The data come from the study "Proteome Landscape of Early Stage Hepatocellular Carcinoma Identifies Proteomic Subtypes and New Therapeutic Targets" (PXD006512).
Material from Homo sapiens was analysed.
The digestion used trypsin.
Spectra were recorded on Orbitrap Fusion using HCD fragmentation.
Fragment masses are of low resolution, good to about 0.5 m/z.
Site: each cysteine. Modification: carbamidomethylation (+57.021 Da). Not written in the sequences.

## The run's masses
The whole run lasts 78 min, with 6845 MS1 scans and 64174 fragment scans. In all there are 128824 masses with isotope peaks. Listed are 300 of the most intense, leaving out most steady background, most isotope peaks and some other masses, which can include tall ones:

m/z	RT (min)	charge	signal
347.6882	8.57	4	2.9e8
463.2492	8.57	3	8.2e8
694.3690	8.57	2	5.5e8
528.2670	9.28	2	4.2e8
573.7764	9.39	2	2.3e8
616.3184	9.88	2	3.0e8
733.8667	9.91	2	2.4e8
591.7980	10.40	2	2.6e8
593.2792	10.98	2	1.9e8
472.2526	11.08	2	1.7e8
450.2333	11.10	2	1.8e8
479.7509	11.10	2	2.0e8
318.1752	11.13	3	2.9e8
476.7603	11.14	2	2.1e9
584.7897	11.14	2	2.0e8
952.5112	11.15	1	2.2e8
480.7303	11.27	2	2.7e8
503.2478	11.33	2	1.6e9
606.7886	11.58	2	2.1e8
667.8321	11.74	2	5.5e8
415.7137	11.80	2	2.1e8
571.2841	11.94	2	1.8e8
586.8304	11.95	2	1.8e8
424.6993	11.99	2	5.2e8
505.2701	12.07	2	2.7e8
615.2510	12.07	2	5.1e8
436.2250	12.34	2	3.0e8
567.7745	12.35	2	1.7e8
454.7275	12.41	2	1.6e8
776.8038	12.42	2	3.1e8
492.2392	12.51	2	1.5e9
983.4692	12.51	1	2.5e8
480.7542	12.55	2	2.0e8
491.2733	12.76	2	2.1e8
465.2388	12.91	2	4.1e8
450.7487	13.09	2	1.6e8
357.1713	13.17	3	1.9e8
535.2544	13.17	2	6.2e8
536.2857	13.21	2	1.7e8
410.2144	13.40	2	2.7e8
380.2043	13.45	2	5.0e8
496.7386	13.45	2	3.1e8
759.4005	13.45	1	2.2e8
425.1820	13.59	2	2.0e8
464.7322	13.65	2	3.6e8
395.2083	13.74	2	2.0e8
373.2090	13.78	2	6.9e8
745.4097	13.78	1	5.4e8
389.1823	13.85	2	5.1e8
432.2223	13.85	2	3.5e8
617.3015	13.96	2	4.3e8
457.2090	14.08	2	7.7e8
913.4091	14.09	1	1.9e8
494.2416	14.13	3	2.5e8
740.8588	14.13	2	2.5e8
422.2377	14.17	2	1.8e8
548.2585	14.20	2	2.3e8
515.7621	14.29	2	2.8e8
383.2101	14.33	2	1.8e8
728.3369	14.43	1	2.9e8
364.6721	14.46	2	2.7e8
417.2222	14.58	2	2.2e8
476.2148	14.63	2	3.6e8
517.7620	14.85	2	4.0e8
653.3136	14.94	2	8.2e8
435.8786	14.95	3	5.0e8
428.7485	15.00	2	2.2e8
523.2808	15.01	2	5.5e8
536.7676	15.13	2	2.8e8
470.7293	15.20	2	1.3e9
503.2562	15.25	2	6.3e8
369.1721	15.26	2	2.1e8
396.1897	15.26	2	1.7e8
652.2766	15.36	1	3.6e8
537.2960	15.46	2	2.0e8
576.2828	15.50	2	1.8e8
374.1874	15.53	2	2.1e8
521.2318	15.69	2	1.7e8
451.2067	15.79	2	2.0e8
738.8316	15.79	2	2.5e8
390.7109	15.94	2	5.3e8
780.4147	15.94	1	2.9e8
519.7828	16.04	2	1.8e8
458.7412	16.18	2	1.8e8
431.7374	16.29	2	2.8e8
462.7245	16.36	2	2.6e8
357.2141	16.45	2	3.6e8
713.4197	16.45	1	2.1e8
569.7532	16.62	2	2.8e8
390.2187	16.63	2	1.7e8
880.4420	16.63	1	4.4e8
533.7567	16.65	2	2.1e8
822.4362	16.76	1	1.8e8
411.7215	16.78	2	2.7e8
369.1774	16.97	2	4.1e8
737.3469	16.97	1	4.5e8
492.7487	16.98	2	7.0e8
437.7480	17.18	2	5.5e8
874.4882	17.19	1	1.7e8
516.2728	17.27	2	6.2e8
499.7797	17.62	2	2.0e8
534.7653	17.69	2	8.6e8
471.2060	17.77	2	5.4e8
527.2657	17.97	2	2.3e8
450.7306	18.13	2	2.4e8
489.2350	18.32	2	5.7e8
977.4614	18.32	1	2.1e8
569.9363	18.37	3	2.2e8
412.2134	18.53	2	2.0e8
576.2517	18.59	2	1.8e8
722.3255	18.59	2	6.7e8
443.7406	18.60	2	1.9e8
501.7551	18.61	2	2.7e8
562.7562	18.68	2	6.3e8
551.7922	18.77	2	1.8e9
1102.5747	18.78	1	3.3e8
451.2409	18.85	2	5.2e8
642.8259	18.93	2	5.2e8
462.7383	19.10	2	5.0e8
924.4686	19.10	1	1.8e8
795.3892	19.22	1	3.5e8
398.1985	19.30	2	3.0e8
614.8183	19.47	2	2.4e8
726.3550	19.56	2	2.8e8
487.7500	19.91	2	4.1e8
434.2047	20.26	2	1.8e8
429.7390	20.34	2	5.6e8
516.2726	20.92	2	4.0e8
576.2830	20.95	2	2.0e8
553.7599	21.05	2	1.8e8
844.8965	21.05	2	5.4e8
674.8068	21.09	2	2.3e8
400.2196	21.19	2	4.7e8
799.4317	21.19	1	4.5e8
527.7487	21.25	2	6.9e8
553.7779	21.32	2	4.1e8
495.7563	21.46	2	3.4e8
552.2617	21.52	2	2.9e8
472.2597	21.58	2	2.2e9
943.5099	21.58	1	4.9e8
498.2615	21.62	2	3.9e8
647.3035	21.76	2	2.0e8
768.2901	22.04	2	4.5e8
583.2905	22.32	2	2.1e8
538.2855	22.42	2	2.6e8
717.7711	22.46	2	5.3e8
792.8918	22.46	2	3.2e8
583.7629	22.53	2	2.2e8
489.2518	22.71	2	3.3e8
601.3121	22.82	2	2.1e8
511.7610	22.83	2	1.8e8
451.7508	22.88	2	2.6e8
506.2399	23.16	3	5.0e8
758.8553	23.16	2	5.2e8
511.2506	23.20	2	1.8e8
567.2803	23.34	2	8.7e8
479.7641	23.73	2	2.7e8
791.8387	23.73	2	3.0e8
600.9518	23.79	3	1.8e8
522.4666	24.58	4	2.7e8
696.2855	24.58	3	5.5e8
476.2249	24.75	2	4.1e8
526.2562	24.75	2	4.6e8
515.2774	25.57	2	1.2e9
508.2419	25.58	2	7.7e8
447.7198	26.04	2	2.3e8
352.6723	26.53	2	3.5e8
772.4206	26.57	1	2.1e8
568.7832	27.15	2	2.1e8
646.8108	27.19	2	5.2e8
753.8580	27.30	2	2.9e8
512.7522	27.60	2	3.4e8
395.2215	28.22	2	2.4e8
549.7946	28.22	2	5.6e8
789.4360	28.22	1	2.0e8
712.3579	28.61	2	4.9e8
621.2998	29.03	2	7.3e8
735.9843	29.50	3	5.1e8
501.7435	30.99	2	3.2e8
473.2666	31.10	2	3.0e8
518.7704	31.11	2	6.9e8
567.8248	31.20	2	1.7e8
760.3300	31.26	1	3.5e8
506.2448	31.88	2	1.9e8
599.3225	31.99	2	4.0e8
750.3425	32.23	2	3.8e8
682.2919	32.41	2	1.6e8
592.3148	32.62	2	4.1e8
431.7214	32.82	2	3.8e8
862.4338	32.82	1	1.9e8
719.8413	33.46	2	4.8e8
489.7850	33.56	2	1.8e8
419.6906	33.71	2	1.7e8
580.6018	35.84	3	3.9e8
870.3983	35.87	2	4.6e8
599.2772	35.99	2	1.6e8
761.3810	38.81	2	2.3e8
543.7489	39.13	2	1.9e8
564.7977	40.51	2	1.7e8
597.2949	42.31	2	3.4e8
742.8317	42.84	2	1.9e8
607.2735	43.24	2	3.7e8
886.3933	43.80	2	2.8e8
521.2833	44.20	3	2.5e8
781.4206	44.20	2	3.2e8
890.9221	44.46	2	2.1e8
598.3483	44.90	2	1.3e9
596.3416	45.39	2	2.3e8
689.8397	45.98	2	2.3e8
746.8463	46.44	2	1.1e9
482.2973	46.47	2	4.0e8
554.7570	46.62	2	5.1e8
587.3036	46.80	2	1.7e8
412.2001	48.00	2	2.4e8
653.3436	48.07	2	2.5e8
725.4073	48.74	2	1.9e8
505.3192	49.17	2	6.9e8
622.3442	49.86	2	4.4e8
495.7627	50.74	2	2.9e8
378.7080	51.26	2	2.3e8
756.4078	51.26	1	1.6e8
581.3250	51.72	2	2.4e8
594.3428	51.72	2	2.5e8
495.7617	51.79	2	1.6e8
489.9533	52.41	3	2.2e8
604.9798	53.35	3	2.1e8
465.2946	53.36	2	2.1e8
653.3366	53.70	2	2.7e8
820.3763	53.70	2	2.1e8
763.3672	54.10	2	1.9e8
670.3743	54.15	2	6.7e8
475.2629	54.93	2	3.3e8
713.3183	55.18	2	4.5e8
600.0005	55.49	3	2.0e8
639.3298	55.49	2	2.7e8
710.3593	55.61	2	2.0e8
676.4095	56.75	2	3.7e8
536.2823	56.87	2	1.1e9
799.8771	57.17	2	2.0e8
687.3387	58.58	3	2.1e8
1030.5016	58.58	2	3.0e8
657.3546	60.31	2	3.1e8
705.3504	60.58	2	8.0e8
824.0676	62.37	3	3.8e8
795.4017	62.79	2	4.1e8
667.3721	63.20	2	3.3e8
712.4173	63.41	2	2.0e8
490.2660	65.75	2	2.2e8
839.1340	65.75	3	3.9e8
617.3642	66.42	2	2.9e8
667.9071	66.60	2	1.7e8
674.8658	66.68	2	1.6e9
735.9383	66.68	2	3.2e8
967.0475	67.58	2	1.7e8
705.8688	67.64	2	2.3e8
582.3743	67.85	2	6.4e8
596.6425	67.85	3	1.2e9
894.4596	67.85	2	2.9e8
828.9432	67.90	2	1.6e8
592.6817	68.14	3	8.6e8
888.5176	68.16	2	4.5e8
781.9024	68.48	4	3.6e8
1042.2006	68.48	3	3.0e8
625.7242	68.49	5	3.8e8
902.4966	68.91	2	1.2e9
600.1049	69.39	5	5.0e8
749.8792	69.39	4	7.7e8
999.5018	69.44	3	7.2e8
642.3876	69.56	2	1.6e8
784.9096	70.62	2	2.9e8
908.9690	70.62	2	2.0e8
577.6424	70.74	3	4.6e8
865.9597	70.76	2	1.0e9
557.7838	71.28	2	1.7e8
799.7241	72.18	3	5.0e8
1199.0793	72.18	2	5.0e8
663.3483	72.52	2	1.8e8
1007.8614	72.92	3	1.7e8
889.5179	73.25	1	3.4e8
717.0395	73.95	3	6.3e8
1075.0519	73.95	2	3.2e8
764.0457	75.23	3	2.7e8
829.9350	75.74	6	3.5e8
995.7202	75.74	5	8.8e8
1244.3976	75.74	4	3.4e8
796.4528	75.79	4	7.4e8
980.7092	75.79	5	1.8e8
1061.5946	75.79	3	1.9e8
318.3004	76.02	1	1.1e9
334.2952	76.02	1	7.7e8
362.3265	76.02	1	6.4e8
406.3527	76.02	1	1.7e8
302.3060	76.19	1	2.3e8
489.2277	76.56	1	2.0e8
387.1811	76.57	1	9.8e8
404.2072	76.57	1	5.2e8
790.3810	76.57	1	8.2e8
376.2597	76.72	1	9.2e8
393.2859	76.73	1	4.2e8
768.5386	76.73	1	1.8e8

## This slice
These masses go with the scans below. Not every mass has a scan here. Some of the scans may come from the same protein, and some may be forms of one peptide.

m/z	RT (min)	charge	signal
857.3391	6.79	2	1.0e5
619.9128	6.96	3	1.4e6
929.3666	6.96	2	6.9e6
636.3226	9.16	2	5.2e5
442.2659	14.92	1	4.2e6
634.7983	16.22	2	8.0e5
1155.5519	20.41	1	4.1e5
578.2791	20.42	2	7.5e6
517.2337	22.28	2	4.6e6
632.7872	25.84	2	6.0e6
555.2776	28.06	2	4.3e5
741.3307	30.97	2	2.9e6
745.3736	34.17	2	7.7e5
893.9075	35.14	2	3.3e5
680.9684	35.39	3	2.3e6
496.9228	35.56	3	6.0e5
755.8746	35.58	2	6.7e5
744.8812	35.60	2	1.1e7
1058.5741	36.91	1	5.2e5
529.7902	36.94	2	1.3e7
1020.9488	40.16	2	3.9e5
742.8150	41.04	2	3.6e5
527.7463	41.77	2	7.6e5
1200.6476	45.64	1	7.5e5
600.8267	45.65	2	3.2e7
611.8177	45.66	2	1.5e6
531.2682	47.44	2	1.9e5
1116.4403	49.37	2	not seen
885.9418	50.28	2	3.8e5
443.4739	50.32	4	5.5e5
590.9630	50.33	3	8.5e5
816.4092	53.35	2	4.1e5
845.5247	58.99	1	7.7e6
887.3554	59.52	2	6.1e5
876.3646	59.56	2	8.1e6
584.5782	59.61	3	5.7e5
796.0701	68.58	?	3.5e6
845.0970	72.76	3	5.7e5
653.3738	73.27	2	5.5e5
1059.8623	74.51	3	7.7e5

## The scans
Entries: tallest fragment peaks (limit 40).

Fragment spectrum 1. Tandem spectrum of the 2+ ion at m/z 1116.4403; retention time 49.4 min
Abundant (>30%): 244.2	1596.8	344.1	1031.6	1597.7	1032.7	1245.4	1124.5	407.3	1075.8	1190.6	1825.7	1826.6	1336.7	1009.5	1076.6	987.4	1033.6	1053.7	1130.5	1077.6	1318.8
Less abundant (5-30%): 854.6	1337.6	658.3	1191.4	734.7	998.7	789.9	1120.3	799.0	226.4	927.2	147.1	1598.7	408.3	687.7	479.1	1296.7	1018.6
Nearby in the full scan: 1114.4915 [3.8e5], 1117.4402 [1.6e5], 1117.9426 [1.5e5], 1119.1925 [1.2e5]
Shortlist:
1) VEDYEPYPDDGMGYGDYPK + a sodium ion in place of a proton (+21.982 Da) (site open) (0.90)
Source protein: NADH dehydrogenase [ubiquinone] 1 beta subcomplex subunit 8, mitochondrial (NDUFB8, O95169)
Fragment matches: 244.2 is y2, 1596.8 is y14, 344.1 is b3, 1597.7 is y14 M+1, 1245.4 is b10, 1124.5 is y10, 407.3 is y3, 1825.7 is b16, 1826.6 is b16 M+1, 1336.7 is y12, 987.4 is y9, 854.6 is y15-H2O^2, 1337.6 is y12 M+1, 789.9 is y14-H2O^2, 799.0 is y14^2, 147.1 is y1

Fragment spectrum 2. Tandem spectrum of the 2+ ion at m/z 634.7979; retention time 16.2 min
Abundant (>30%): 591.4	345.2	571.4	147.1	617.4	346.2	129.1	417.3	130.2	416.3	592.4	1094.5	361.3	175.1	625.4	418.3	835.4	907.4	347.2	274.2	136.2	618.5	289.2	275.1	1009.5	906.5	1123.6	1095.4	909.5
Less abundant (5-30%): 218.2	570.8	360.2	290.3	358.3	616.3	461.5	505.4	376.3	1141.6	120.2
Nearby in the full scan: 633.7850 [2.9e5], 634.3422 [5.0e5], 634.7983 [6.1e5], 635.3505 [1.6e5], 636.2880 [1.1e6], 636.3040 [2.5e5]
Shortlist:
1) GAAYAHAEESIK + a sodium ion in place of a proton (+21.982 Da) (site open) (0.90)
Source protein: 2-hydroxyacyl-CoA lyase 1 (HACL1, Q9UJ83)
Fragment matches: 345.2 is b4-H2O, 571.4 is b6, 147.1 is y1, 129.1 is b2, 416.3 is b5-H2O, 835.4 is y7, 136.2 is imm Y, 1009.5 is b10, 906.5 is y8, 570.8 is y10^2, 505.4 is b10^2

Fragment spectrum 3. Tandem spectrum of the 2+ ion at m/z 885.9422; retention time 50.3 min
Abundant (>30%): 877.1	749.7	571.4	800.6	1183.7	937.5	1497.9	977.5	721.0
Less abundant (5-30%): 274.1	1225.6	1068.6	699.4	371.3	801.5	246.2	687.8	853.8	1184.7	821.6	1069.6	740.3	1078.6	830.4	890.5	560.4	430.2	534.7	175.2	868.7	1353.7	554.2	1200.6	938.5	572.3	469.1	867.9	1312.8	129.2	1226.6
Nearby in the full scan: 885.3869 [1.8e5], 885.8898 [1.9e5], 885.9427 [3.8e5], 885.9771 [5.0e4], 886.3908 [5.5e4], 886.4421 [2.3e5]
Shortlist:
1) SWGSGLDMHTKPWIR (0.99)
Source protein: S-methylmethionine--homocysteine S-methyltransferase BHMT2 (BHMT2, Q9H2M3)
Fragment matches: 877.1 is p-H2O^2, 749.7 is y13^2, 571.4 is y4, 800.6 is y6, 1183.7 is y9, 937.5 is y7, 1497.9 is y13, 721.0 is y12^2, 274.1 is b2, 1068.6 is y8, 699.4 is y5, 801.5 is y6 M+1, 246.2 is a2, 1184.7 is y9 M+1, 1069.6 is y8 M+1, 560.4 is a6, 534.7 is y8^2, 175.2 is y1, 1353.7 is y11, 1200.6 is b11, 938.5 is y7 M+1, 572.3 is y4 M+1

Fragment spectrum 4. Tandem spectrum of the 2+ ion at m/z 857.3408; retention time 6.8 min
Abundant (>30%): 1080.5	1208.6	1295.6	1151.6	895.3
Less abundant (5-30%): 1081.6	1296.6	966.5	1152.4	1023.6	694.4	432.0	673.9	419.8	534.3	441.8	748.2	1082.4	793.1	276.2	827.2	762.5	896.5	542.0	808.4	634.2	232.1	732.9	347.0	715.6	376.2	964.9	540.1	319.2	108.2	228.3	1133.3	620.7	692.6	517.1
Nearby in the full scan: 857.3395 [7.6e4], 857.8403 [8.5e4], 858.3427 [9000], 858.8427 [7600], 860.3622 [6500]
Shortlist:
1) GSGGCSGAGGASNCGTGSGR (0.99)
Source protein: Signal peptidase complex subunit 2 (SPCS2, Q15005)
Fragment matches: 1080.5 is y12, 1208.6 is y14, 1295.6 is y15, 1151.6 is y13, 895.3 is y9, 1081.6 is y12 M+1, 1296.6 is y15 M+1, 966.5 is y10, 1152.4 is y13 M+1, 1023.6 is y11, 694.4 is y7, 534.3 is y6, 748.2 is b10 or y17-H2O^2, 896.5 is y9 M+1, 808.4 is y8, 634.2 is b8, 232.1 is y2, 376.2 is y4, 319.2 is y3

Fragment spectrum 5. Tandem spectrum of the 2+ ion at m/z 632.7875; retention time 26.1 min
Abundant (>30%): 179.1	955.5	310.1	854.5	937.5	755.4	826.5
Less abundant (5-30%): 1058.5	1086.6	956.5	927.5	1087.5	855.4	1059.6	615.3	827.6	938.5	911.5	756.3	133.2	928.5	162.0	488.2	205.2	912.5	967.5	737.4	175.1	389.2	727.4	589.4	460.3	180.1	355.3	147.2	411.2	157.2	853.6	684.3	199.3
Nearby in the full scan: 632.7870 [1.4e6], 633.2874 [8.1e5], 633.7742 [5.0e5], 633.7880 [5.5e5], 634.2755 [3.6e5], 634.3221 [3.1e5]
Shortlist:
1) ESDRPVAVTMC (0.99)
Source protein: S-methylmethionine--homocysteine S-methyltransferase BHMT2 (BHMT2, Q9H2M3)
Fragment matches: 179.1 is y1, 955.5 is b9, 310.1 is y2, 854.5 is b8, 937.5 is b9-H2O, 755.4 is b7, 826.5 is a8, 1058.5 is a10, 1086.6 is b10, 956.5 is b9 M+1, 927.5 is a9, 1087.5 is b10 M+1, 855.4 is b8 M+1, 756.3 is b7 M+1, 162.0 is y1-NH3, 488.2 is b4, 737.4 is b7-H2O, 727.4 is a7, 460.3 is a4, 411.2 is y3, 684.3 is b6

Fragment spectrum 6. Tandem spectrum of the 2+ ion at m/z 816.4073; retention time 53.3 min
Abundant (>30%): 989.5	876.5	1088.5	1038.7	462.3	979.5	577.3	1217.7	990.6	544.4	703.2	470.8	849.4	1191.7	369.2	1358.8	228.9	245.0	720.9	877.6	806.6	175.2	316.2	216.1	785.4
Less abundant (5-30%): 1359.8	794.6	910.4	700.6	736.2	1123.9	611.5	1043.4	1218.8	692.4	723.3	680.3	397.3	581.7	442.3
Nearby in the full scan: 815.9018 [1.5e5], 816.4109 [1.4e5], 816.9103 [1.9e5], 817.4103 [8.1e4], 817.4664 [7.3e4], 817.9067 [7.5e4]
Shortlist:
1) EDAVEVLAIDN(deam)TSVR (0.98)
Source protein: Methylmalonyl-CoA mutase, mitochondrial (MMUT, P22033)
Fragment matches: 989.5 is y9, 876.5 is y8, 1088.5 is y10, 462.3 is y4, 577.3 is y5, 1217.7 is y11, 990.6 is y9 M+1, 544.4 is b5, 1358.8 is b13, 245.0 is b2, 877.6 is y8 M+1, 175.2 is y1, 316.2 is b3, 1359.8 is b13 M+1, 1218.8 is y11 M+1, 692.4 is y6, 397.3 is b4-H2O

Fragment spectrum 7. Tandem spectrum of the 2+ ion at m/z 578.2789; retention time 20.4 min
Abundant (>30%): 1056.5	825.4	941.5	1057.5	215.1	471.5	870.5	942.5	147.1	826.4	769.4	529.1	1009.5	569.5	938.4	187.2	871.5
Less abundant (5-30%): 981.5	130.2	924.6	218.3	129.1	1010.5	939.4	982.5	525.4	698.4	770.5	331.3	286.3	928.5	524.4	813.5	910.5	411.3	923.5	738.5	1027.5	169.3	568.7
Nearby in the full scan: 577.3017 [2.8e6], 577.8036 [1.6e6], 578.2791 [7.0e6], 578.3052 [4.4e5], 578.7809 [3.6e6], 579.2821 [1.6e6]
Shortlist:
1) VDATAETDLAK with a sodium ion in place of a proton (+21.982 Da); the site is not settled (0.90)
Source protein: Protein disulfide-isomerase A4 (PDIA4, P13667)
Fragment matches: 1056.5 is y10, 825.4 is b8, 941.5 is y9, 1057.5 is y10 M+1, 215.1 is b2, 471.5 is y9^2, 870.5 is y8, 942.5 is y9 M+1, 147.1 is y1, 826.4 is b8 M+1, 769.4 is y7, 529.1 is y10^2, 1009.5 is b10, 569.5 is p-H2O^2, 938.4 is b9, 187.2 is a2, 871.5 is y8 M+1, 981.5 is a10, 130.2 is y1-NH3, 218.3 is y2, 129.1 is y1-H2O, 1010.5 is b10 M+1, 939.4 is b9 M+1, 698.4 is y6, 770.5 is y7 M+1, 331.3 is y3, 286.3 is b3, 910.5 is a9, 923.5 is y9-H2O

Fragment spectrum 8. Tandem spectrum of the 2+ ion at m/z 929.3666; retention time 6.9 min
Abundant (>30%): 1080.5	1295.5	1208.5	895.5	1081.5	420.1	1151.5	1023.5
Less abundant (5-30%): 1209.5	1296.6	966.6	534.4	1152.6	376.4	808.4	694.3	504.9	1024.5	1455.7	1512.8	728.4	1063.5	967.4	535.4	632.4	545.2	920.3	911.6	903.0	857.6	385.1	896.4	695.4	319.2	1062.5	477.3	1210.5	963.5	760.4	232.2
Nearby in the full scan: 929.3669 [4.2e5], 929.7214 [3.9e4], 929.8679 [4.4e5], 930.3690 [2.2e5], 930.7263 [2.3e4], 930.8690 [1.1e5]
Against scan 4, the neutral mass is about 144.05 Da heavier. The peaks in common include that scan's y8, y9, y10, y11, y12, y13, y14 and y15.
Shortlist:
1) SGGSGGCSGAGGASNCGTGSGR (0.99)
Source protein: Signal peptidase complex subunit 2 (SPCS2, Q15005)
Fragment matches: 1080.5 is y12, 1295.5 is y15, 1208.5 is y14, 895.5 is y9, 1081.5 is y12 M+1, 1151.5 is y13, 1023.5 is y11, 1209.5 is y14 M+1, 1296.6 is y15 M+1, 966.6 is y10, 534.4 is y6, 1152.6 is y13 M+1, 376.4 is y4, 808.4 is y8, 694.3 is y7, 1024.5 is y11 M+1, 1455.7 is y16, 1512.8 is y17, 728.4 is y16^2, 1063.5 is y12-NH3, 967.4 is y10 M+1, 535.4 is y6 M+1, 632.4 is b8-H2O, 545.2 is b7-H2O, 920.3 is p-H2O^2, 857.6 is y20^2, 385.1 is b6-H2O, 896.4 is y9 M+1, 695.4 is y7 M+1, 319.2 is y3, 1062.5 is y12-H2O, 477.3 is y5, 963.5 is b13, 760.4 is b10-H2O, 232.2 is y2

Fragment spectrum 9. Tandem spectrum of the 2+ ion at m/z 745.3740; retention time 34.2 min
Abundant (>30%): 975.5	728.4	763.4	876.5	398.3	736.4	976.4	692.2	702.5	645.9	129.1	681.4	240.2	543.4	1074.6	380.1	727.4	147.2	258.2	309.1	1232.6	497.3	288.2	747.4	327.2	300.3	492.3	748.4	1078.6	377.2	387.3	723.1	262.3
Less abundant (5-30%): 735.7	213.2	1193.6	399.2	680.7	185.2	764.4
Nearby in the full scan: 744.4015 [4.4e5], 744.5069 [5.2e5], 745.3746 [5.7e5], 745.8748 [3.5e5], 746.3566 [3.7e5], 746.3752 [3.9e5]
Shortlist:
1) EQSAVVLATVDN(deam)DK (0.99)
Source protein: Regucalcin (RGN, Q15493)
Fragment matches: 975.5 is y9, 763.4 is y7, 876.5 is y8, 398.3 is b4-H2O, 736.4 is p-H2O^2, 976.4 is y9 M+1, 692.2 is y6, 129.1 is y1-H2O, 240.2 is b2-H2O, 1074.6 is y10, 727.4 is b7, 147.2 is y1, 258.2 is b2, 1232.6 is y12, 497.3 is b5-H2O, 327.2 is b3-H2O, 492.3 is y4, 377.2 is y3, 262.3 is y2, 680.7 is y13^2, 764.4 is y7 M+1

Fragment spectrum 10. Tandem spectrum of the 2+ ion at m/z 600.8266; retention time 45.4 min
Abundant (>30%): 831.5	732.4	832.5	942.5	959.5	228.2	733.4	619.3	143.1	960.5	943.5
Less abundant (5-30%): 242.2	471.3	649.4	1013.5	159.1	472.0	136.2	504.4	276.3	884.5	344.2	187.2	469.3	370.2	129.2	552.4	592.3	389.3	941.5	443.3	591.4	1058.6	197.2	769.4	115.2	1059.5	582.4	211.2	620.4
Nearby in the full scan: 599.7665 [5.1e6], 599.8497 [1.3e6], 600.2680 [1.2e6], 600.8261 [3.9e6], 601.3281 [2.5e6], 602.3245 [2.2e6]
Shortlist:
1) AAVQVLDDIEK (0.99)
Source protein: Methylmalonyl-CoA mutase, mitochondrial (MMUT, P22033)
Fragment matches: 831.5 is y7, 732.4 is y6, 832.5 is y7 M+1, 942.5 is y8-NH3, 959.5 is y8, 733.4 is y6 M+1, 619.3 is y5, 143.1 is b2, 960.5 is y8 M+1, 943.5 is y8-NH3 M+1, 242.2 is b3, 471.3 is y8-H2O^2, 504.4 is y4, 276.3 is y2, 469.3 is b5, 370.2 is b4, 129.2 is y1-H2O, 389.3 is y3, 941.5 is y8-H2O, 1058.6 is y9, 115.2 is a2, 582.4 is b6, 620.4 is y5 M+1

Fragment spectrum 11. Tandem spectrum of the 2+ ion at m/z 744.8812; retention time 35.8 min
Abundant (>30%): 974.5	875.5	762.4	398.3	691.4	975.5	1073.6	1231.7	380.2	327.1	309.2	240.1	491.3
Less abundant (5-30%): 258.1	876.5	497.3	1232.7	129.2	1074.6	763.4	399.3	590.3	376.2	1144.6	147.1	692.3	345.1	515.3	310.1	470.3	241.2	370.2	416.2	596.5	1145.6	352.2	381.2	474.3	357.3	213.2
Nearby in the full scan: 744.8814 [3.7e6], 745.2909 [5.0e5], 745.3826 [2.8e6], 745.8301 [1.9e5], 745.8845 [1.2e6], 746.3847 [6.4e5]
Shortlist:
1) EQSAVVLATVDNDK (0.99)
Source protein: Regucalcin (RGN, Q15493)
Fragment matches: 974.5 is y9, 875.5 is y8, 762.4 is y7, 398.3 is b4-H2O, 691.4 is y6, 975.5 is y9 M+1, 1073.6 is y10, 1231.7 is y12, 327.1 is b3-H2O, 240.1 is b2-H2O, 491.3 is y4, 258.1 is b2, 876.5 is y8 M+1, 497.3 is b5-H2O, 1232.7 is y12 M+1, 129.2 is y1-H2O, 1074.6 is y10 M+1, 763.4 is y7 M+1, 590.3 is y5, 376.2 is y3, 1144.6 is y11, 147.1 is y1, 692.3 is y6 M+1, 345.1 is b3, 515.3 is b5, 416.2 is b4, 596.5 is b6-H2O, 1145.6 is y11 M+1, 474.3 is y4-NH3

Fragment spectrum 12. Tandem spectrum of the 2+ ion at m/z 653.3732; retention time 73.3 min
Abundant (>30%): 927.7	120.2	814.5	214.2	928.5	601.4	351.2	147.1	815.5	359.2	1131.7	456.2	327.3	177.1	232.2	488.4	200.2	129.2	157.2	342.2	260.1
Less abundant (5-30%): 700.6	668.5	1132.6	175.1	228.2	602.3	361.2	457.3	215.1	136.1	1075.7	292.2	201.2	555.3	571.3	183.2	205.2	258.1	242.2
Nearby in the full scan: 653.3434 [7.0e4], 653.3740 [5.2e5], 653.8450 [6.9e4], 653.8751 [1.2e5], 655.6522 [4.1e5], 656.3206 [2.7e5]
Shortlist:
1) SSGFLNVLEVLK (0.99)
Source protein: Guanine deaminase (GDA, Q9Y2T3)
Fragment matches: 927.7 is y8, 120.2 is imm F, 814.5 is y7, 928.5 is y8 M+1, 601.4 is y5, 351.2 is a4 or y6^2, 147.1 is y1 or a2, 815.5 is y7 M+1, 359.2 is y3, 1131.7 is y10, 232.2 is b3, 488.4 is y4, 129.2 is y1-H2O, 157.2 is b2-H2O, 260.1 is y2, 700.6 is y6, 1132.6 is y10 M+1, 175.1 is b2, 602.3 is y5 M+1, 361.2 is b4-H2O, 242.2 is y2-H2O

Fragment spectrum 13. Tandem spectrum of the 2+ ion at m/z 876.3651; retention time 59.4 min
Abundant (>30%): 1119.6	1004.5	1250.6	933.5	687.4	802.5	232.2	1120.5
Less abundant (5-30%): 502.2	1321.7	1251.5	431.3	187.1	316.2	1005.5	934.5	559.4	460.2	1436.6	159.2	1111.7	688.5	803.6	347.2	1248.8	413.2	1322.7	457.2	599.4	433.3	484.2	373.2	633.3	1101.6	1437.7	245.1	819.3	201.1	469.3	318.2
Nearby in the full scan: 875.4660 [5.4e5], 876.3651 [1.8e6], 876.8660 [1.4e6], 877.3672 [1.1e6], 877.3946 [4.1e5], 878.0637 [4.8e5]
Shortlist:
1) DAEDAMDAMDGAVLDGR (0.99)
Source protein: Serine/arginine-rich splicing factor 2 (SRSF2, Q01130)
Fragment matches: 1119.6 is y11, 1004.5 is y10, 1250.6 is y12, 933.5 is y9, 687.4 is y7, 802.5 is y8, 232.2 is y2, 1120.5 is y11 M+1, 502.2 is b5, 1321.7 is y13, 1251.5 is y12 M+1, 431.3 is b4, 187.1 is b2, 316.2 is b3, 1005.5 is y10 M+1, 934.5 is y9 M+1, 559.4 is y5, 460.2 is y4, 1436.6 is y14, 159.2 is a2, 688.5 is y7 M+1, 803.6 is y8 M+1, 347.2 is y3, 413.2 is b4-H2O, 1322.7 is y13 M+1, 484.2 is b5-H2O, 633.3 is b6, 1101.6 is y11-H2O, 1437.7 is y14 M+1, 819.3 is b8

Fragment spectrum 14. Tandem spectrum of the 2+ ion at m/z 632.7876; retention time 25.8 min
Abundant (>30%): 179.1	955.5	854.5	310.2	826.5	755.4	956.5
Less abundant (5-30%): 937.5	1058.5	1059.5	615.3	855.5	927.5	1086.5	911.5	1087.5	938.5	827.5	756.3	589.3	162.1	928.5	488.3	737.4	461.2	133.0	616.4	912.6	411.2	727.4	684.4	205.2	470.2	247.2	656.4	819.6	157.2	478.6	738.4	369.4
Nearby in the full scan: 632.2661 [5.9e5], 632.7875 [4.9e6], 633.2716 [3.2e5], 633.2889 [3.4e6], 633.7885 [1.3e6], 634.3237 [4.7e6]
The same precursor as scan 5 and at about the same time. The peaks in common include that scan's b6, b7, b8, b9, b10, y1, y2 and y3.
Shortlist:
1) ESDRPVAVTMC (0.99)
Source protein: S-methylmethionine--homocysteine S-methyltransferase BHMT2 (BHMT2, Q9H2M3)
Fragment matches: 179.1 is y1, 955.5 is b9, 854.5 is b8, 310.2 is y2, 826.5 is a8, 755.4 is b7, 956.5 is b9 M+1, 937.5 is b9-H2O, 1058.5 is a10, 855.5 is b8 M+1, 927.5 is a9, 1086.5 is b10, 756.3 is b7 M+1, 162.1 is y1-NH3, 488.3 is b4, 737.4 is b7-H2O, 411.2 is y3, 727.4 is a7, 684.4 is b6, 470.2 is b4-H2O, 656.4 is a6, 369.4 is b7-H2O^2

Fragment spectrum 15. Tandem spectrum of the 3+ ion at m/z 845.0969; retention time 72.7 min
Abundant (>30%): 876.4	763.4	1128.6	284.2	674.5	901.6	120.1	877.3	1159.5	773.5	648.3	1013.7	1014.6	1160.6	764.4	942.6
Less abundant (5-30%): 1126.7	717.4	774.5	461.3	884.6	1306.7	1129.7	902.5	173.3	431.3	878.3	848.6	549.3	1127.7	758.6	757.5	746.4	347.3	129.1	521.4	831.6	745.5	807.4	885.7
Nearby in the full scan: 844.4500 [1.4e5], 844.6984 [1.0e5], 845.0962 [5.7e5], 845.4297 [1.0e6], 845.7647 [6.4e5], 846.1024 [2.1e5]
Shortlist:
1) PGACYVDIPADFVNLQVNVNSIK (0.99)
Source protein: 2-hydroxyacyl-CoA lyase 1 (HACL1, Q9UJ83)
Fragment matches: 876.4 is b8, 763.4 is b7, 1128.6 is y10, 674.5 is y6, 901.6 is y8, 120.1 is imm F, 877.3 is b8 M+1, 1159.5 is b11, 773.5 is y7, 648.3 is b6, 1160.6 is b11 M+1, 764.4 is b7 M+1, 774.5 is y7 M+1, 461.3 is y4, 884.6 is y8-NH3, 1306.7 is b12, 1129.7 is y10 M+1, 902.5 is y8 M+1, 549.3 is b5, 347.3 is y3, 129.1 is y1-H2O, 745.5 is y13^2, 885.7 is y8-NH3 M+1

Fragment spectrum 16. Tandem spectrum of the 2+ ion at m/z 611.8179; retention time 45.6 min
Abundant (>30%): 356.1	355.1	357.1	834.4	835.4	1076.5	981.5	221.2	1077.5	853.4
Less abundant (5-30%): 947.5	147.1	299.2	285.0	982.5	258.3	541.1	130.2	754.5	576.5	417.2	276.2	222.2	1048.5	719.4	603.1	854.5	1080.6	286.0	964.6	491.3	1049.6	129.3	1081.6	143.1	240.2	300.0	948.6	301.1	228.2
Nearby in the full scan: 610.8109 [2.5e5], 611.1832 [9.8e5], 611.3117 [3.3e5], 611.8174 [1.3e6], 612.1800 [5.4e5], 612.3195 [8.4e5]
Relative to scan 10, the neutral mass is about 21.98 Da heavier. Recurring here: that scan's b2 and y2. Moved by the same mass: that scan's y6 to 754.5, y7 to 853.4, y8 to 981.5, y9 to 1080.6.
Shortlist:
1) AAVQVLDDIEK plus a sodium ion in place of a proton (+21.982 Da), site not determined (0.90)
Source protein: Methylmalonyl-CoA mutase, mitochondrial (MMUT, P22033)
Fragment matches: 834.4 is b8, 835.4 is b8 M+1, 1076.5 is b10, 981.5 is y8, 1077.5 is b10 M+1, 853.4 is y7, 947.5 is b9, 147.1 is y1, 982.5 is y8 M+1, 541.1 is y9^2, 754.5 is y6, 576.5 is y10^2, 276.2 is y2, 1048.5 is a10, 719.4 is b7, 603.1 is p-H2O^2, 854.5 is y7 M+1, 1080.6 is y9, 964.6 is y8-NH3, 491.3 is y8^2, 143.1 is b2, 948.6 is b9 M+1

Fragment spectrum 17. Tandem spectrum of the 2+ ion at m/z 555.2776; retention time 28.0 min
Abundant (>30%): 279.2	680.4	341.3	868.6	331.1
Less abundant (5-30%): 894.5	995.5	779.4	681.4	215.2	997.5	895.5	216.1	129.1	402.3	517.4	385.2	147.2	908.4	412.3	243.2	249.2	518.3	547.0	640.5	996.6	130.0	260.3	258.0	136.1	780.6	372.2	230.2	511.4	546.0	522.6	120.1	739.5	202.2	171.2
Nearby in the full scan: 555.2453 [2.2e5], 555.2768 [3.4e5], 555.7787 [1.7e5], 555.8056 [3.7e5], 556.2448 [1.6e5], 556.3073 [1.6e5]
Shortlist:
1) TNDVYDAALK (0.99)
Source protein: Methylmalonyl-CoA mutase, mitochondrial (MMUT, P22033)
Fragment matches: 680.4 is y6, 331.1 is b3, 894.5 is y8, 779.4 is y7, 681.4 is y6 M+1, 895.5 is y8 M+1, 216.1 is b2, 129.1 is y1-H2O, 402.3 is y4, 517.4 is y5, 385.2 is y4-NH3, 147.2 is y1, 412.3 is b4-H2O, 243.2 is y2-NH3, 260.3 is y2, 136.1 is imm Y, 780.6 is y7 M+1

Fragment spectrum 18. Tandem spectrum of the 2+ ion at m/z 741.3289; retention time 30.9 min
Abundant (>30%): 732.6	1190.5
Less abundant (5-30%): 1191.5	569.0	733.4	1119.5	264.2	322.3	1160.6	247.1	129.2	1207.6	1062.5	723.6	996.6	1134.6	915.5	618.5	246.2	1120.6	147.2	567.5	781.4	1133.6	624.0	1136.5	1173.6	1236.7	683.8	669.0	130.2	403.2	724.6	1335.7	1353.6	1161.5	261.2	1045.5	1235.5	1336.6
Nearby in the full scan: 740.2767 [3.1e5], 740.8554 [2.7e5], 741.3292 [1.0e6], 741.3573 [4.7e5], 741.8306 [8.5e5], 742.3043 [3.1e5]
Shortlist:
1) QYAGFSTVEESNK, carrying a sodium ion in place of a proton (+21.982 Da) at an undetermined site (0.90)
Source protein: Methylmalonyl-CoA mutase, mitochondrial (MMUT, P22033)
Fragment matches: 732.6 is p-H2O^2, 1190.5 is y11, 1191.5 is y11 M+1, 1119.5 is y10, 264.2 is a2, 129.2 is y1-H2O, 1062.5 is y9, 1134.6 is b10, 915.5 is y8, 1120.6 is y10 M+1, 147.2 is y1, 1173.6 is y11-NH3, 403.2 is b4-NH3, 1335.7 is b12, 1353.6 is y12, 261.2 is y2, 1045.5 is y9-NH3

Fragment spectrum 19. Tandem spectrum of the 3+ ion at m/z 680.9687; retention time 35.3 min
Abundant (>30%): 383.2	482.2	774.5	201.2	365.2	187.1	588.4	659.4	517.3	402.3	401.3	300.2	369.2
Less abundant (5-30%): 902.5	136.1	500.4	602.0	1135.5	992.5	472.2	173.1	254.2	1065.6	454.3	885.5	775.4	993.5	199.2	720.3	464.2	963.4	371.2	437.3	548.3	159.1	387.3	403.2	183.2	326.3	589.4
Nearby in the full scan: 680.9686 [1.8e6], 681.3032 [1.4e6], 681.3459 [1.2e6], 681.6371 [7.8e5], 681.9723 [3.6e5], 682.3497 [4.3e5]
Shortlist:
1) GESDPAYQQYQDAAN(deam)NLR (0.70)
2) GESDPAYQQYQDAANN(deam)LR (0.30)
The site of the modification is ambiguous.
Source protein: Protein disulfide-isomerase A4 (PDIA4, P13667)
Fragment matches (best match): 774.5 is y7, 187.1 is b2, 588.4 is y5, 659.4 is y6, 517.3 is y4, 402.3 is y3, 902.5 is y8, 136.1 is imm Y, 500.4 is y4-NH3, 992.5 is y17^2, 1065.6 is y9, 885.5 is y8-NH3, 775.4 is y7 M+1, 720.3 is b7, 371.2 is b4-H2O, 159.1 is a2, 589.4 is y5 M+1

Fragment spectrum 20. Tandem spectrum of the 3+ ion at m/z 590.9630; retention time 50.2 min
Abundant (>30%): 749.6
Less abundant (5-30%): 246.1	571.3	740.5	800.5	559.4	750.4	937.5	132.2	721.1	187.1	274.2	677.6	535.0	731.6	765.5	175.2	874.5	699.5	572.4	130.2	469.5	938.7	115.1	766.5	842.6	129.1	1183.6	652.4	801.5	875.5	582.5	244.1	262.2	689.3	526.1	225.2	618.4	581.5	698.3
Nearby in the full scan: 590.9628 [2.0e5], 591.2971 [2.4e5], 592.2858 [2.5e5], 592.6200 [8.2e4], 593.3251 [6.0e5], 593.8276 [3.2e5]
Same neutral mass as scan 3, at another charge and at about the same time. The peaks in common include that scan's y4, y5, y6, y7, y8^2, y9, y12^2 and y13^2.
Shortlist:
1) SWGSGLDMHTKPWIR (0.99)
Source protein: S-methylmethionine--homocysteine S-methyltransferase BHMT2 (BHMT2, Q9H2M3)
Fragment matches: 749.6 is y13^2, 246.1 is a2, 571.3 is y4, 740.5 is y13-H2O^2, 800.5 is y6, 937.5 is y7, 721.1 is y12^2, 274.2 is b2, 677.6 is y11^2, 535.0 is y8^2, 175.2 is y1, 699.5 is y5, 572.4 is y4 M+1, 469.5 is y7^2, 938.7 is y7 M+1, 842.6 is y14^2, 1183.6 is y9, 801.5 is y6 M+1

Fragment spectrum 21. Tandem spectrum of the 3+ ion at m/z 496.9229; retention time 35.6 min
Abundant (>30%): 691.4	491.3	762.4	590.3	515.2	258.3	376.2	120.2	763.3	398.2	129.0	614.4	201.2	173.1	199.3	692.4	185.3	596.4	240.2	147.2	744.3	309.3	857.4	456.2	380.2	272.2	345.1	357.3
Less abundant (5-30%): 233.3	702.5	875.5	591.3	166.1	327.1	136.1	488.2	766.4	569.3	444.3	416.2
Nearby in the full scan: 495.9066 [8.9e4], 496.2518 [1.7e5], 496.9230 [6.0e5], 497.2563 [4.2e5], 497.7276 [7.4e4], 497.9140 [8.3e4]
The same neutral mass as scan 11, at another charge and at about the same time. Recurring here: that scan's b5, y1, y3, y4, y5, y6, y7 and y8.
Shortlist:
1) EQSAVVLATVDNDK (0.99)
Source protein: Regucalcin (RGN, Q15493)
Fragment matches: 691.4 is y6, 491.3 is y4, 762.4 is y7, 590.3 is y5, 515.2 is b5, 258.3 is b2 or b5^2, 376.2 is y3, 763.3 is y7 M+1, 398.2 is b4-H2O, 614.4 is b6 or b12^2, 692.4 is y6 M+1, 596.4 is b6-H2O, 240.2 is b2-H2O, 147.2 is y1, 345.1 is b3, 875.5 is y8, 591.3 is y5 M+1, 327.1 is b3-H2O, 488.2 is y9^2, 416.2 is b4

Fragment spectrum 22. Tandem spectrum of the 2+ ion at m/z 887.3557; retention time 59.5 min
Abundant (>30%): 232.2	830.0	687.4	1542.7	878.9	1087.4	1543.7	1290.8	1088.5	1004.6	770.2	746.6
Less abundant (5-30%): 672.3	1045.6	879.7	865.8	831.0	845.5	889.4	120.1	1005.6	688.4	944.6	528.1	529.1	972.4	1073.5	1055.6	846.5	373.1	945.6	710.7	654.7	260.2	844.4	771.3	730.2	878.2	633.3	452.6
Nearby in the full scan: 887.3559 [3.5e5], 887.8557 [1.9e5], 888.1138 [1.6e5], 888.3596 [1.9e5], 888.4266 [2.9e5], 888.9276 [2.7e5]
Against scan 13, the neutral mass is about 21.98 Da heavier. The peaks in common include that scan's b6, y2, y7 and y10.
Shortlist:
1) DAEDAMDAMDGAVLDGR + a sodium ion in place of a proton (+21.982 Da) (site open) (0.90)
Source protein: Serine/arginine-rich splicing factor 2 (SRSF2, Q01130)
Fragment matches: 232.2 is y2, 830.0 is y16^2, 687.4 is y7, 1542.7 is b15, 1087.4 is b10, 1543.7 is b15 M+1, 1088.5 is b10 M+1, 1004.6 is y10, 770.2 is b7, 672.3 is y13^2, 1005.6 is y10 M+1, 688.4 is y7 M+1, 972.4 is b9, 771.3 is b7 M+1, 730.2 is y14^2, 633.3 is b6

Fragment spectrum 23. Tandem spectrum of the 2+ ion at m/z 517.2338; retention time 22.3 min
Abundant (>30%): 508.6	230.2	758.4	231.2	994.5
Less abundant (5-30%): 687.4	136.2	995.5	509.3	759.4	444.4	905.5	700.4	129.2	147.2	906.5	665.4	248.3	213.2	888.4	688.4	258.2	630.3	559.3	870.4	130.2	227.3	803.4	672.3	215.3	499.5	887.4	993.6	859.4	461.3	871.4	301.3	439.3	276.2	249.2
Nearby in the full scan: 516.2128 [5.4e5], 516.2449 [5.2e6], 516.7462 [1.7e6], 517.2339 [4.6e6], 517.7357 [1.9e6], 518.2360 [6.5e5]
Shortlist:
1) QFAPEYEK + a sodium ion in place of a proton (+21.982 Da) (site open) (0.90)
Source protein: Protein disulfide-isomerase A4 (PDIA4, P13667)
Fragment matches: 508.6 is p-H2O^2, 758.4 is y6, 687.4 is y5, 136.2 is imm Y, 759.4 is y6 M+1, 444.4 is b4 or y7-H2O^2, 905.5 is y7, 129.2 is y1-H2O, 147.2 is y1, 906.5 is y7 M+1, 248.3 is a2, 888.4 is y7-NH3, 688.4 is y5 M+1, 258.2 is b2-H2O or y2-H2O, 870.4 is b7-NH3, 887.4 is b7, 859.4 is a7, 871.4 is b7-NH3 M+1, 439.3 is y3

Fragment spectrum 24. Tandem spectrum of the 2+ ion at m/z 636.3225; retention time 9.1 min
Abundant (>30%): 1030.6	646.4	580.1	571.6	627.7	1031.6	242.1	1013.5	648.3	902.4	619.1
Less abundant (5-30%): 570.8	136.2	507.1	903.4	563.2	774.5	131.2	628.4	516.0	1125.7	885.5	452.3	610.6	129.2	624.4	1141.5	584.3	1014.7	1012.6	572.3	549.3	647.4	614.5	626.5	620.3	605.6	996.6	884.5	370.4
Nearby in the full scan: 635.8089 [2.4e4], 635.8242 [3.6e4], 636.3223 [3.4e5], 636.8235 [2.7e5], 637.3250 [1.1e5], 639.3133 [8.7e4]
Shortlist:
1) IQQQQPPPGEK, carrying a sodium ion in place of a proton (+21.982 Da) at an undetermined site (0.90)
Source protein: Valine--tRNA ligase (VARS1, P26640)
Fragment matches: 1030.6 is y9, 646.4 is y6, 580.1 is y10^2, 627.7 is p-H2O^2, 1031.6 is y9 M+1, 242.1 is b2, 902.4 is y8, 570.8 is y10-H2O^2, 903.4 is y8 M+1, 774.5 is y7, 516.0 is y9^2, 1125.7 is b10, 885.5 is y8-NH3, 452.3 is y4, 129.2 is y1-H2O, 1141.5 is y10-NH3, 1012.6 is y9-H2O, 549.3 is y5, 647.4 is y6 M+1, 626.5 is b5, 884.5 is y8-H2O, 370.4 is b3

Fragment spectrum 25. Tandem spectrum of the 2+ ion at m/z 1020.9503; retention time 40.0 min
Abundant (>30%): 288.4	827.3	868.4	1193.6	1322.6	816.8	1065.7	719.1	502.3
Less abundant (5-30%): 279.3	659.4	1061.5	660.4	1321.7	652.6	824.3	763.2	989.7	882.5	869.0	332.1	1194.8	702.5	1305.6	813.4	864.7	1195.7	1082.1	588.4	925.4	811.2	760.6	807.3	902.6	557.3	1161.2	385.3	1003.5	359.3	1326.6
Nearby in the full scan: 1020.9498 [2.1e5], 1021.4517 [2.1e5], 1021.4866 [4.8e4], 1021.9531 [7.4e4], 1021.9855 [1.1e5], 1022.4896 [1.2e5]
Shortlist:
1) GESDPAYQQYQDAANN(deam)LR (0.70)
2) GESDPAYQQYQDAAN(deam)NLR (0.25)
The site of the modification is ambiguous.
Source protein: Protein disulfide-isomerase A4 (PDIA4, P13667)
Fragment matches (best match): 288.4 is y2, 827.3 is y14^2, 1193.6 is y10, 1065.7 is y9, 659.4 is y6, 1321.7 is y11, 1194.8 is y10 M+1, 588.4 is y5, 902.6 is y8, 557.3 is b6, 385.3 is y3-H2O

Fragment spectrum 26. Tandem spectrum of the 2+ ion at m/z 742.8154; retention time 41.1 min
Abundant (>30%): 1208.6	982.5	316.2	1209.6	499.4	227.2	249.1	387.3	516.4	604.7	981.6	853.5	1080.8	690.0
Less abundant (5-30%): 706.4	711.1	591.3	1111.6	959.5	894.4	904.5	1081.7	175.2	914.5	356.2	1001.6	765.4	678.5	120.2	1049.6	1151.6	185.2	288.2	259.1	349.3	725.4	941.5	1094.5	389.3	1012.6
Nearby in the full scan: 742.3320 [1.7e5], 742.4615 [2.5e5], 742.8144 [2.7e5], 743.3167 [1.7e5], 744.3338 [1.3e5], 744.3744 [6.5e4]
Shortlist:
1) M(ox)EPEEFDSDTLR (0.99)
Source protein: Protein disulfide-isomerase A4 (PDIA4, P13667)
Fragment matches: 1208.6 is y10, 982.5 is y8, 1209.6 is y10 M+1, 249.1 is a2, 604.7 is y10^2, 981.6 is b8, 853.5 is y7, 706.4 is y6, 591.3 is y5, 1111.6 is y9, 894.4 is b7, 175.2 is y1, 356.2 is b3-H2O, 288.2 is y2, 259.1 is b2-H2O, 1094.5 is y9-NH3, 389.3 is y3

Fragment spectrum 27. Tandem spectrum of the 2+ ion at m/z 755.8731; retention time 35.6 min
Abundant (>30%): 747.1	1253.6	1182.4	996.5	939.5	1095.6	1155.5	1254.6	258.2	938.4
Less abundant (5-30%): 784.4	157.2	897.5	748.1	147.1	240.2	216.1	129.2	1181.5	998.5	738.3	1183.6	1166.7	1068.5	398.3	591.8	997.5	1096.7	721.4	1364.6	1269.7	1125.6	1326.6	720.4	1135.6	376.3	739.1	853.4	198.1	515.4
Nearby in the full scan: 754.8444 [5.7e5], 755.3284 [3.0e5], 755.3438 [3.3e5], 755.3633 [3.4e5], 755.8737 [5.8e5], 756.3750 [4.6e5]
Relative to scan 11, this peptide measures about 21.98 Da heavier. The peaks in common include that scan's b2, b5, y1 and y3. Moved by the same mass: scan 11's y7 to 784.4, y8 to 897.5, y9 to 996.5, y10 to 1095.6, y11 to 1166.7.
Shortlist:
1) EQSAVVLATVDNDK with a sodium ion in place of a proton (+21.982 Da) (unlocalised) (0.90)
Source protein: Regucalcin (RGN, Q15493)
Fragment matches: 747.1 is p-H2O^2, 1253.6 is y12, 996.5 is y9, 1095.6 is y10, 1254.6 is y12 M+1, 258.2 is b2, 784.4 is y7, 897.5 is y8, 147.1 is y1, 240.2 is b2-H2O, 129.2 is y1-H2O, 998.5 is b10, 1166.7 is y11, 398.3 is b4-H2O, 997.5 is y9 M+1, 1096.7 is y10 M+1, 1364.6 is b13, 1135.6 is b11, 376.3 is y3, 515.4 is b5

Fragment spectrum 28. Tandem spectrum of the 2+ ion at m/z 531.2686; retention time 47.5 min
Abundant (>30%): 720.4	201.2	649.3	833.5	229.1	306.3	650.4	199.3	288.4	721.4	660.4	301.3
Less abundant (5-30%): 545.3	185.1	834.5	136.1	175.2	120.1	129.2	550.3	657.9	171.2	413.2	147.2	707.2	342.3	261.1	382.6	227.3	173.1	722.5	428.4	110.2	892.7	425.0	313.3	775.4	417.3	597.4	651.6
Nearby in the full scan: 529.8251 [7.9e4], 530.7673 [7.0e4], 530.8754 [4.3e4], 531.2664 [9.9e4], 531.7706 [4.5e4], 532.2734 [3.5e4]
Shortlist:
1) DILAVEDMR (0.99)
Source protein: Ubiquitin carboxyl-terminal hydrolase 25 (USP25, Q9UHP3)
Fragment matches: 720.4 is y6, 201.2 is a2, 649.3 is y5, 833.5 is y7, 229.1 is b2, 306.3 is y2, 650.4 is y5 M+1, 721.4 is y6 M+1, 834.5 is y7 M+1, 175.2 is y1, 550.3 is y4, 413.2 is b4, 342.3 is b3, 417.3 is y7^2

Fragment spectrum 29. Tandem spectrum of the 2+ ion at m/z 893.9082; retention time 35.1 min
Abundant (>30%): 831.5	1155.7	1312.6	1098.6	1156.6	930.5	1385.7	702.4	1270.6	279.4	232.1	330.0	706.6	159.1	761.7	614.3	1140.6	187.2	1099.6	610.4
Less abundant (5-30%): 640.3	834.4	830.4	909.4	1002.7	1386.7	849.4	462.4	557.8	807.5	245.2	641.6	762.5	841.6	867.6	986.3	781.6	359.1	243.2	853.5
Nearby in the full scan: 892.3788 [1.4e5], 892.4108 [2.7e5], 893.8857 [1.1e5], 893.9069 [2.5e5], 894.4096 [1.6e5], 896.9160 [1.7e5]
Shortlist:
1) DASQDDGPAVERPSTEL (0.99)
Source protein: Prostaglandin G/H synthase 1 (PTGS1, P23219)
Fragment matches: 831.5 is y7, 1155.7 is y11, 1098.6 is y10, 1156.6 is y11 M+1, 930.5 is y8, 1385.7 is y13, 702.4 is y6, 1270.6 is y12, 159.1 is a2, 614.3 is b6-H2O, 187.2 is b2, 1099.6 is y10 M+1, 1386.7 is y13 M+1, 243.2 is y2-H2O

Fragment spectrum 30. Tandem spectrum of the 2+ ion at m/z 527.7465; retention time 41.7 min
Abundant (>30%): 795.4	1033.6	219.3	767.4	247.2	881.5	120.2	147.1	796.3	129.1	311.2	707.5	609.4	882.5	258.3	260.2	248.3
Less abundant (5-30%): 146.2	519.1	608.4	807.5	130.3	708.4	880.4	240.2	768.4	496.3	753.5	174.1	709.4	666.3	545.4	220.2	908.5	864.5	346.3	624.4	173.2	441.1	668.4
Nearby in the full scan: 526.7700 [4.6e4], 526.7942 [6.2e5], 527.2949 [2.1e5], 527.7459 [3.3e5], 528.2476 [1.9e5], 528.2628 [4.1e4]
Shortlist: no confident match

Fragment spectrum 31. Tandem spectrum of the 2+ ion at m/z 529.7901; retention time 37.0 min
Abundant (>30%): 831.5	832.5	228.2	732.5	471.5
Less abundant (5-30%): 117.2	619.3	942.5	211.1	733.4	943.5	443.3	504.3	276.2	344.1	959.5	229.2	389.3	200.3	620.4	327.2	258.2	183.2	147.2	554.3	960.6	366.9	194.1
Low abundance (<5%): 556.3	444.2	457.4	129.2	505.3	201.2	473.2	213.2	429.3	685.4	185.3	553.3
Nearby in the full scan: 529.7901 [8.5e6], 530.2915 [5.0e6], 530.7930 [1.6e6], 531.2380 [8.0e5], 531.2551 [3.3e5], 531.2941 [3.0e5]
Against scan 10, the neutral mass is about 142.07 Da lighter. Shared peaks include that scan's y2, y3, y4, y5, y6, y7 and y8. Moved by the same mass: scan 10's b4 to 228.2 (b2 here), b5 to 327.2 (b3 here).
Shortlist:
1) VQVLDDIEK (0.99)
Source protein: Methylmalonyl-CoA mutase, mitochondrial (MMUT, P22033)
Fragment matches: 831.5 is y7, 832.5 is y7 M+1, 228.2 is b2, 732.5 is y6, 471.5 is y8-H2O^2, 619.3 is y5, 942.5 is y8-NH3, 211.1 is b2-NH3, 733.4 is y6 M+1, 943.5 is y8-NH3 M+1, 504.3 is y4, 276.2 is y2, 959.5 is y8, 389.3 is y3, 200.3 is a2, 620.4 is y5 M+1, 327.2 is b3, 258.2 is y2-H2O, 147.2 is y1, 960.6 is y8 M+1, 366.9 is y6^2, 129.2 is y1-H2O, 505.3 is y4 M+1

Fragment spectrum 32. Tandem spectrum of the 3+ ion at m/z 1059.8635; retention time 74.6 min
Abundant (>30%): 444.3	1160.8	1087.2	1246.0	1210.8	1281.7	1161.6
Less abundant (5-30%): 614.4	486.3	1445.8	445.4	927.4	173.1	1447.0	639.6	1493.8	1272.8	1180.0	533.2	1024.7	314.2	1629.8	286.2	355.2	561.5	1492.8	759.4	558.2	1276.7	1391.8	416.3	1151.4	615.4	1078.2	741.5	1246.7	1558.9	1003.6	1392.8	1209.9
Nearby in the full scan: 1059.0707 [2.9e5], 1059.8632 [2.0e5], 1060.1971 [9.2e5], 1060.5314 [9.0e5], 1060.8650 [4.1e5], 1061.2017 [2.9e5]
Shortlist:
1) TAIEAMAAVFGGTQSLHTN(deam)SFDEALGLPTVK (0.90)
Source protein: Methylmalonyl-CoA mutase, mitochondrial (MMUT, P22033)
Fragment matches: 444.3 is y4, 1160.8 is y22^2, 1087.2 is y21^2, 1246.0 is y24^2, 614.4 is y6, 486.3 is b5, 445.4 is y4 M+1, 927.4 is y9, 173.1 is b2, 1629.8 is y15, 286.2 is b3, 1492.8 is y14, 759.4 is b8, 1276.7 is y12, 1391.8 is y13, 1078.2 is y21-H2O^2, 1392.8 is y13 M+1, 1209.9 is y23^2

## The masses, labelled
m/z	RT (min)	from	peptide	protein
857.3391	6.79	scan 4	GSGGCSGAGGASNCGTGSGR	SPCS2
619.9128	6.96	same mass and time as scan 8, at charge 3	SGGSGGCSGAGGASNCGTGSGR	SPCS2
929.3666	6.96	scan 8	SGGSGGCSGAGGASNCGTGSGR	SPCS2
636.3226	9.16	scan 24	IQQQQPPPGEK with a sodium ion in place of a proton (+21.982 Da); the site is not settled	VARS1
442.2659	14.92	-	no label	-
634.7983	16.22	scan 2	GAAYAHAEESIK plus a sodium ion in place of a proton (+21.982 Da), site not determined	HACL1
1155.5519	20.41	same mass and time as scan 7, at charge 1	VDATAETDLAK, carrying a sodium ion in place of a proton (+21.982 Da) at an undetermined site	PDIA4
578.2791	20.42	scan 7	VDATAETDLAK, carrying a sodium ion in place of a proton (+21.982 Da) at an undetermined site	PDIA4
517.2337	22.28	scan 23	QFAPEYEK with a sodium ion in place of a proton (+21.982 Da); the site is not settled	PDIA4
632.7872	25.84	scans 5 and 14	ESDRPVAVTMC	BHMT2
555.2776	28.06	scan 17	TNDVYDAALK	MMUT
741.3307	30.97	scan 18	QYAGFSTVEESNK and a sodium ion in place of a proton (+21.982 Da), position not fixed by the fragments	MMUT
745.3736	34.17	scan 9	EQSAVVLATVDN(deam)DK	RGN
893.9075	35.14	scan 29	DASQDDGPAVERPSTEL	PTGS1
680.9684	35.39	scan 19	GESDPAYQQYQDAAN(deam)NLR (site uncertain)	PDIA4
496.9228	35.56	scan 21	EQSAVVLATVDNDK	RGN
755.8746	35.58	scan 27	EQSAVVLATVDNDK, carrying a sodium ion in place of a proton (+21.982 Da) at an undetermined site	RGN
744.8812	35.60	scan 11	EQSAVVLATVDNDK	RGN
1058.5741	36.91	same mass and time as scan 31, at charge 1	VQVLDDIEK	MMUT
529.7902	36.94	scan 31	VQVLDDIEK	MMUT
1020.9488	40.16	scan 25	GESDPAYQQYQDAANN(deam)LR (site uncertain)	PDIA4
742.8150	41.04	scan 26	M(ox)EPEEFDSDTLR	PDIA4
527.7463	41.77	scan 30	no label	-
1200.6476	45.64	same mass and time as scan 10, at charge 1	AAVQVLDDIEK	MMUT
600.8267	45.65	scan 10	AAVQVLDDIEK	MMUT
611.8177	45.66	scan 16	AAVQVLDDIEK, carrying a sodium ion in place of a proton (+21.982 Da) at an undetermined site	MMUT
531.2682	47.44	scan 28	DILAVEDMR	USP25
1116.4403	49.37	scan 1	VEDYEPYPDDGMGYGDYPK + a sodium ion in place of a proton (+21.982 Da) (site open)	NDUFB8
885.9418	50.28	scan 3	SWGSGLDMHTKPWIR	BHMT2
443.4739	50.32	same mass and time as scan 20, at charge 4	SWGSGLDMHTKPWIR	BHMT2
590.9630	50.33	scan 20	SWGSGLDMHTKPWIR	BHMT2
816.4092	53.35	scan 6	EDAVEVLAIDN(deam)TSVR	MMUT
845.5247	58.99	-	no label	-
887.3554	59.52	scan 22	DAEDAMDAMDGAVLDGR + a sodium ion in place of a proton (+21.982 Da) (site open)	SRSF2
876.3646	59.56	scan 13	DAEDAMDAMDGAVLDGR	SRSF2
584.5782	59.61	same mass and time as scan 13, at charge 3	DAEDAMDAMDGAVLDGR	SRSF2
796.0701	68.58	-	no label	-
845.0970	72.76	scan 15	PGACYVDIPADFVNLQVNVNSIK	HACL1
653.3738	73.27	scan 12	SSGFLNVLEVLK	GDA
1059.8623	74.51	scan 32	TAIEAMAAVFGGTQSLHTN(deam)SFDEALGLPTVK	MMUT

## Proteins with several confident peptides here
- Scans 2 and 15: 2 peptides of 2-hydroxyacyl-CoA lyase 1 (HACL1, Q9UJ83). These scans cover residues 163-185 and 223-234 of its 578 residues.
- Scans 3, 5, 14 and 20: 2 peptides of S-methylmethionine--homocysteine S-methyltransferase BHMT2 (BHMT2, Q9H2M3). These scans cover residues 167-177 and 321-335 of its 363 residues.
- Scans 4 and 8: 2 peptides of Signal peptidase complex subunit 2 (SPCS2, Q15005). These scans cover residues 11-32 of its 226 residues.
- Scans 6, 10, 16, 17, 18, 31 and 32: 6 peptides of Methylmalonyl-CoA mutase, mitochondrial (MMUT, P22033). These scans cover residues 109-121, 370-400, 435-444, 497-511 and 731-741 of its 750 residues.
- Scans 7, 19, 23, 25 and 26: 4 peptides of Protein disulfide-isomerase A4 (PDIA4, P13667). These scans cover residues 96-103, 235-245, 314-331 and 488-499 of its 645 residues.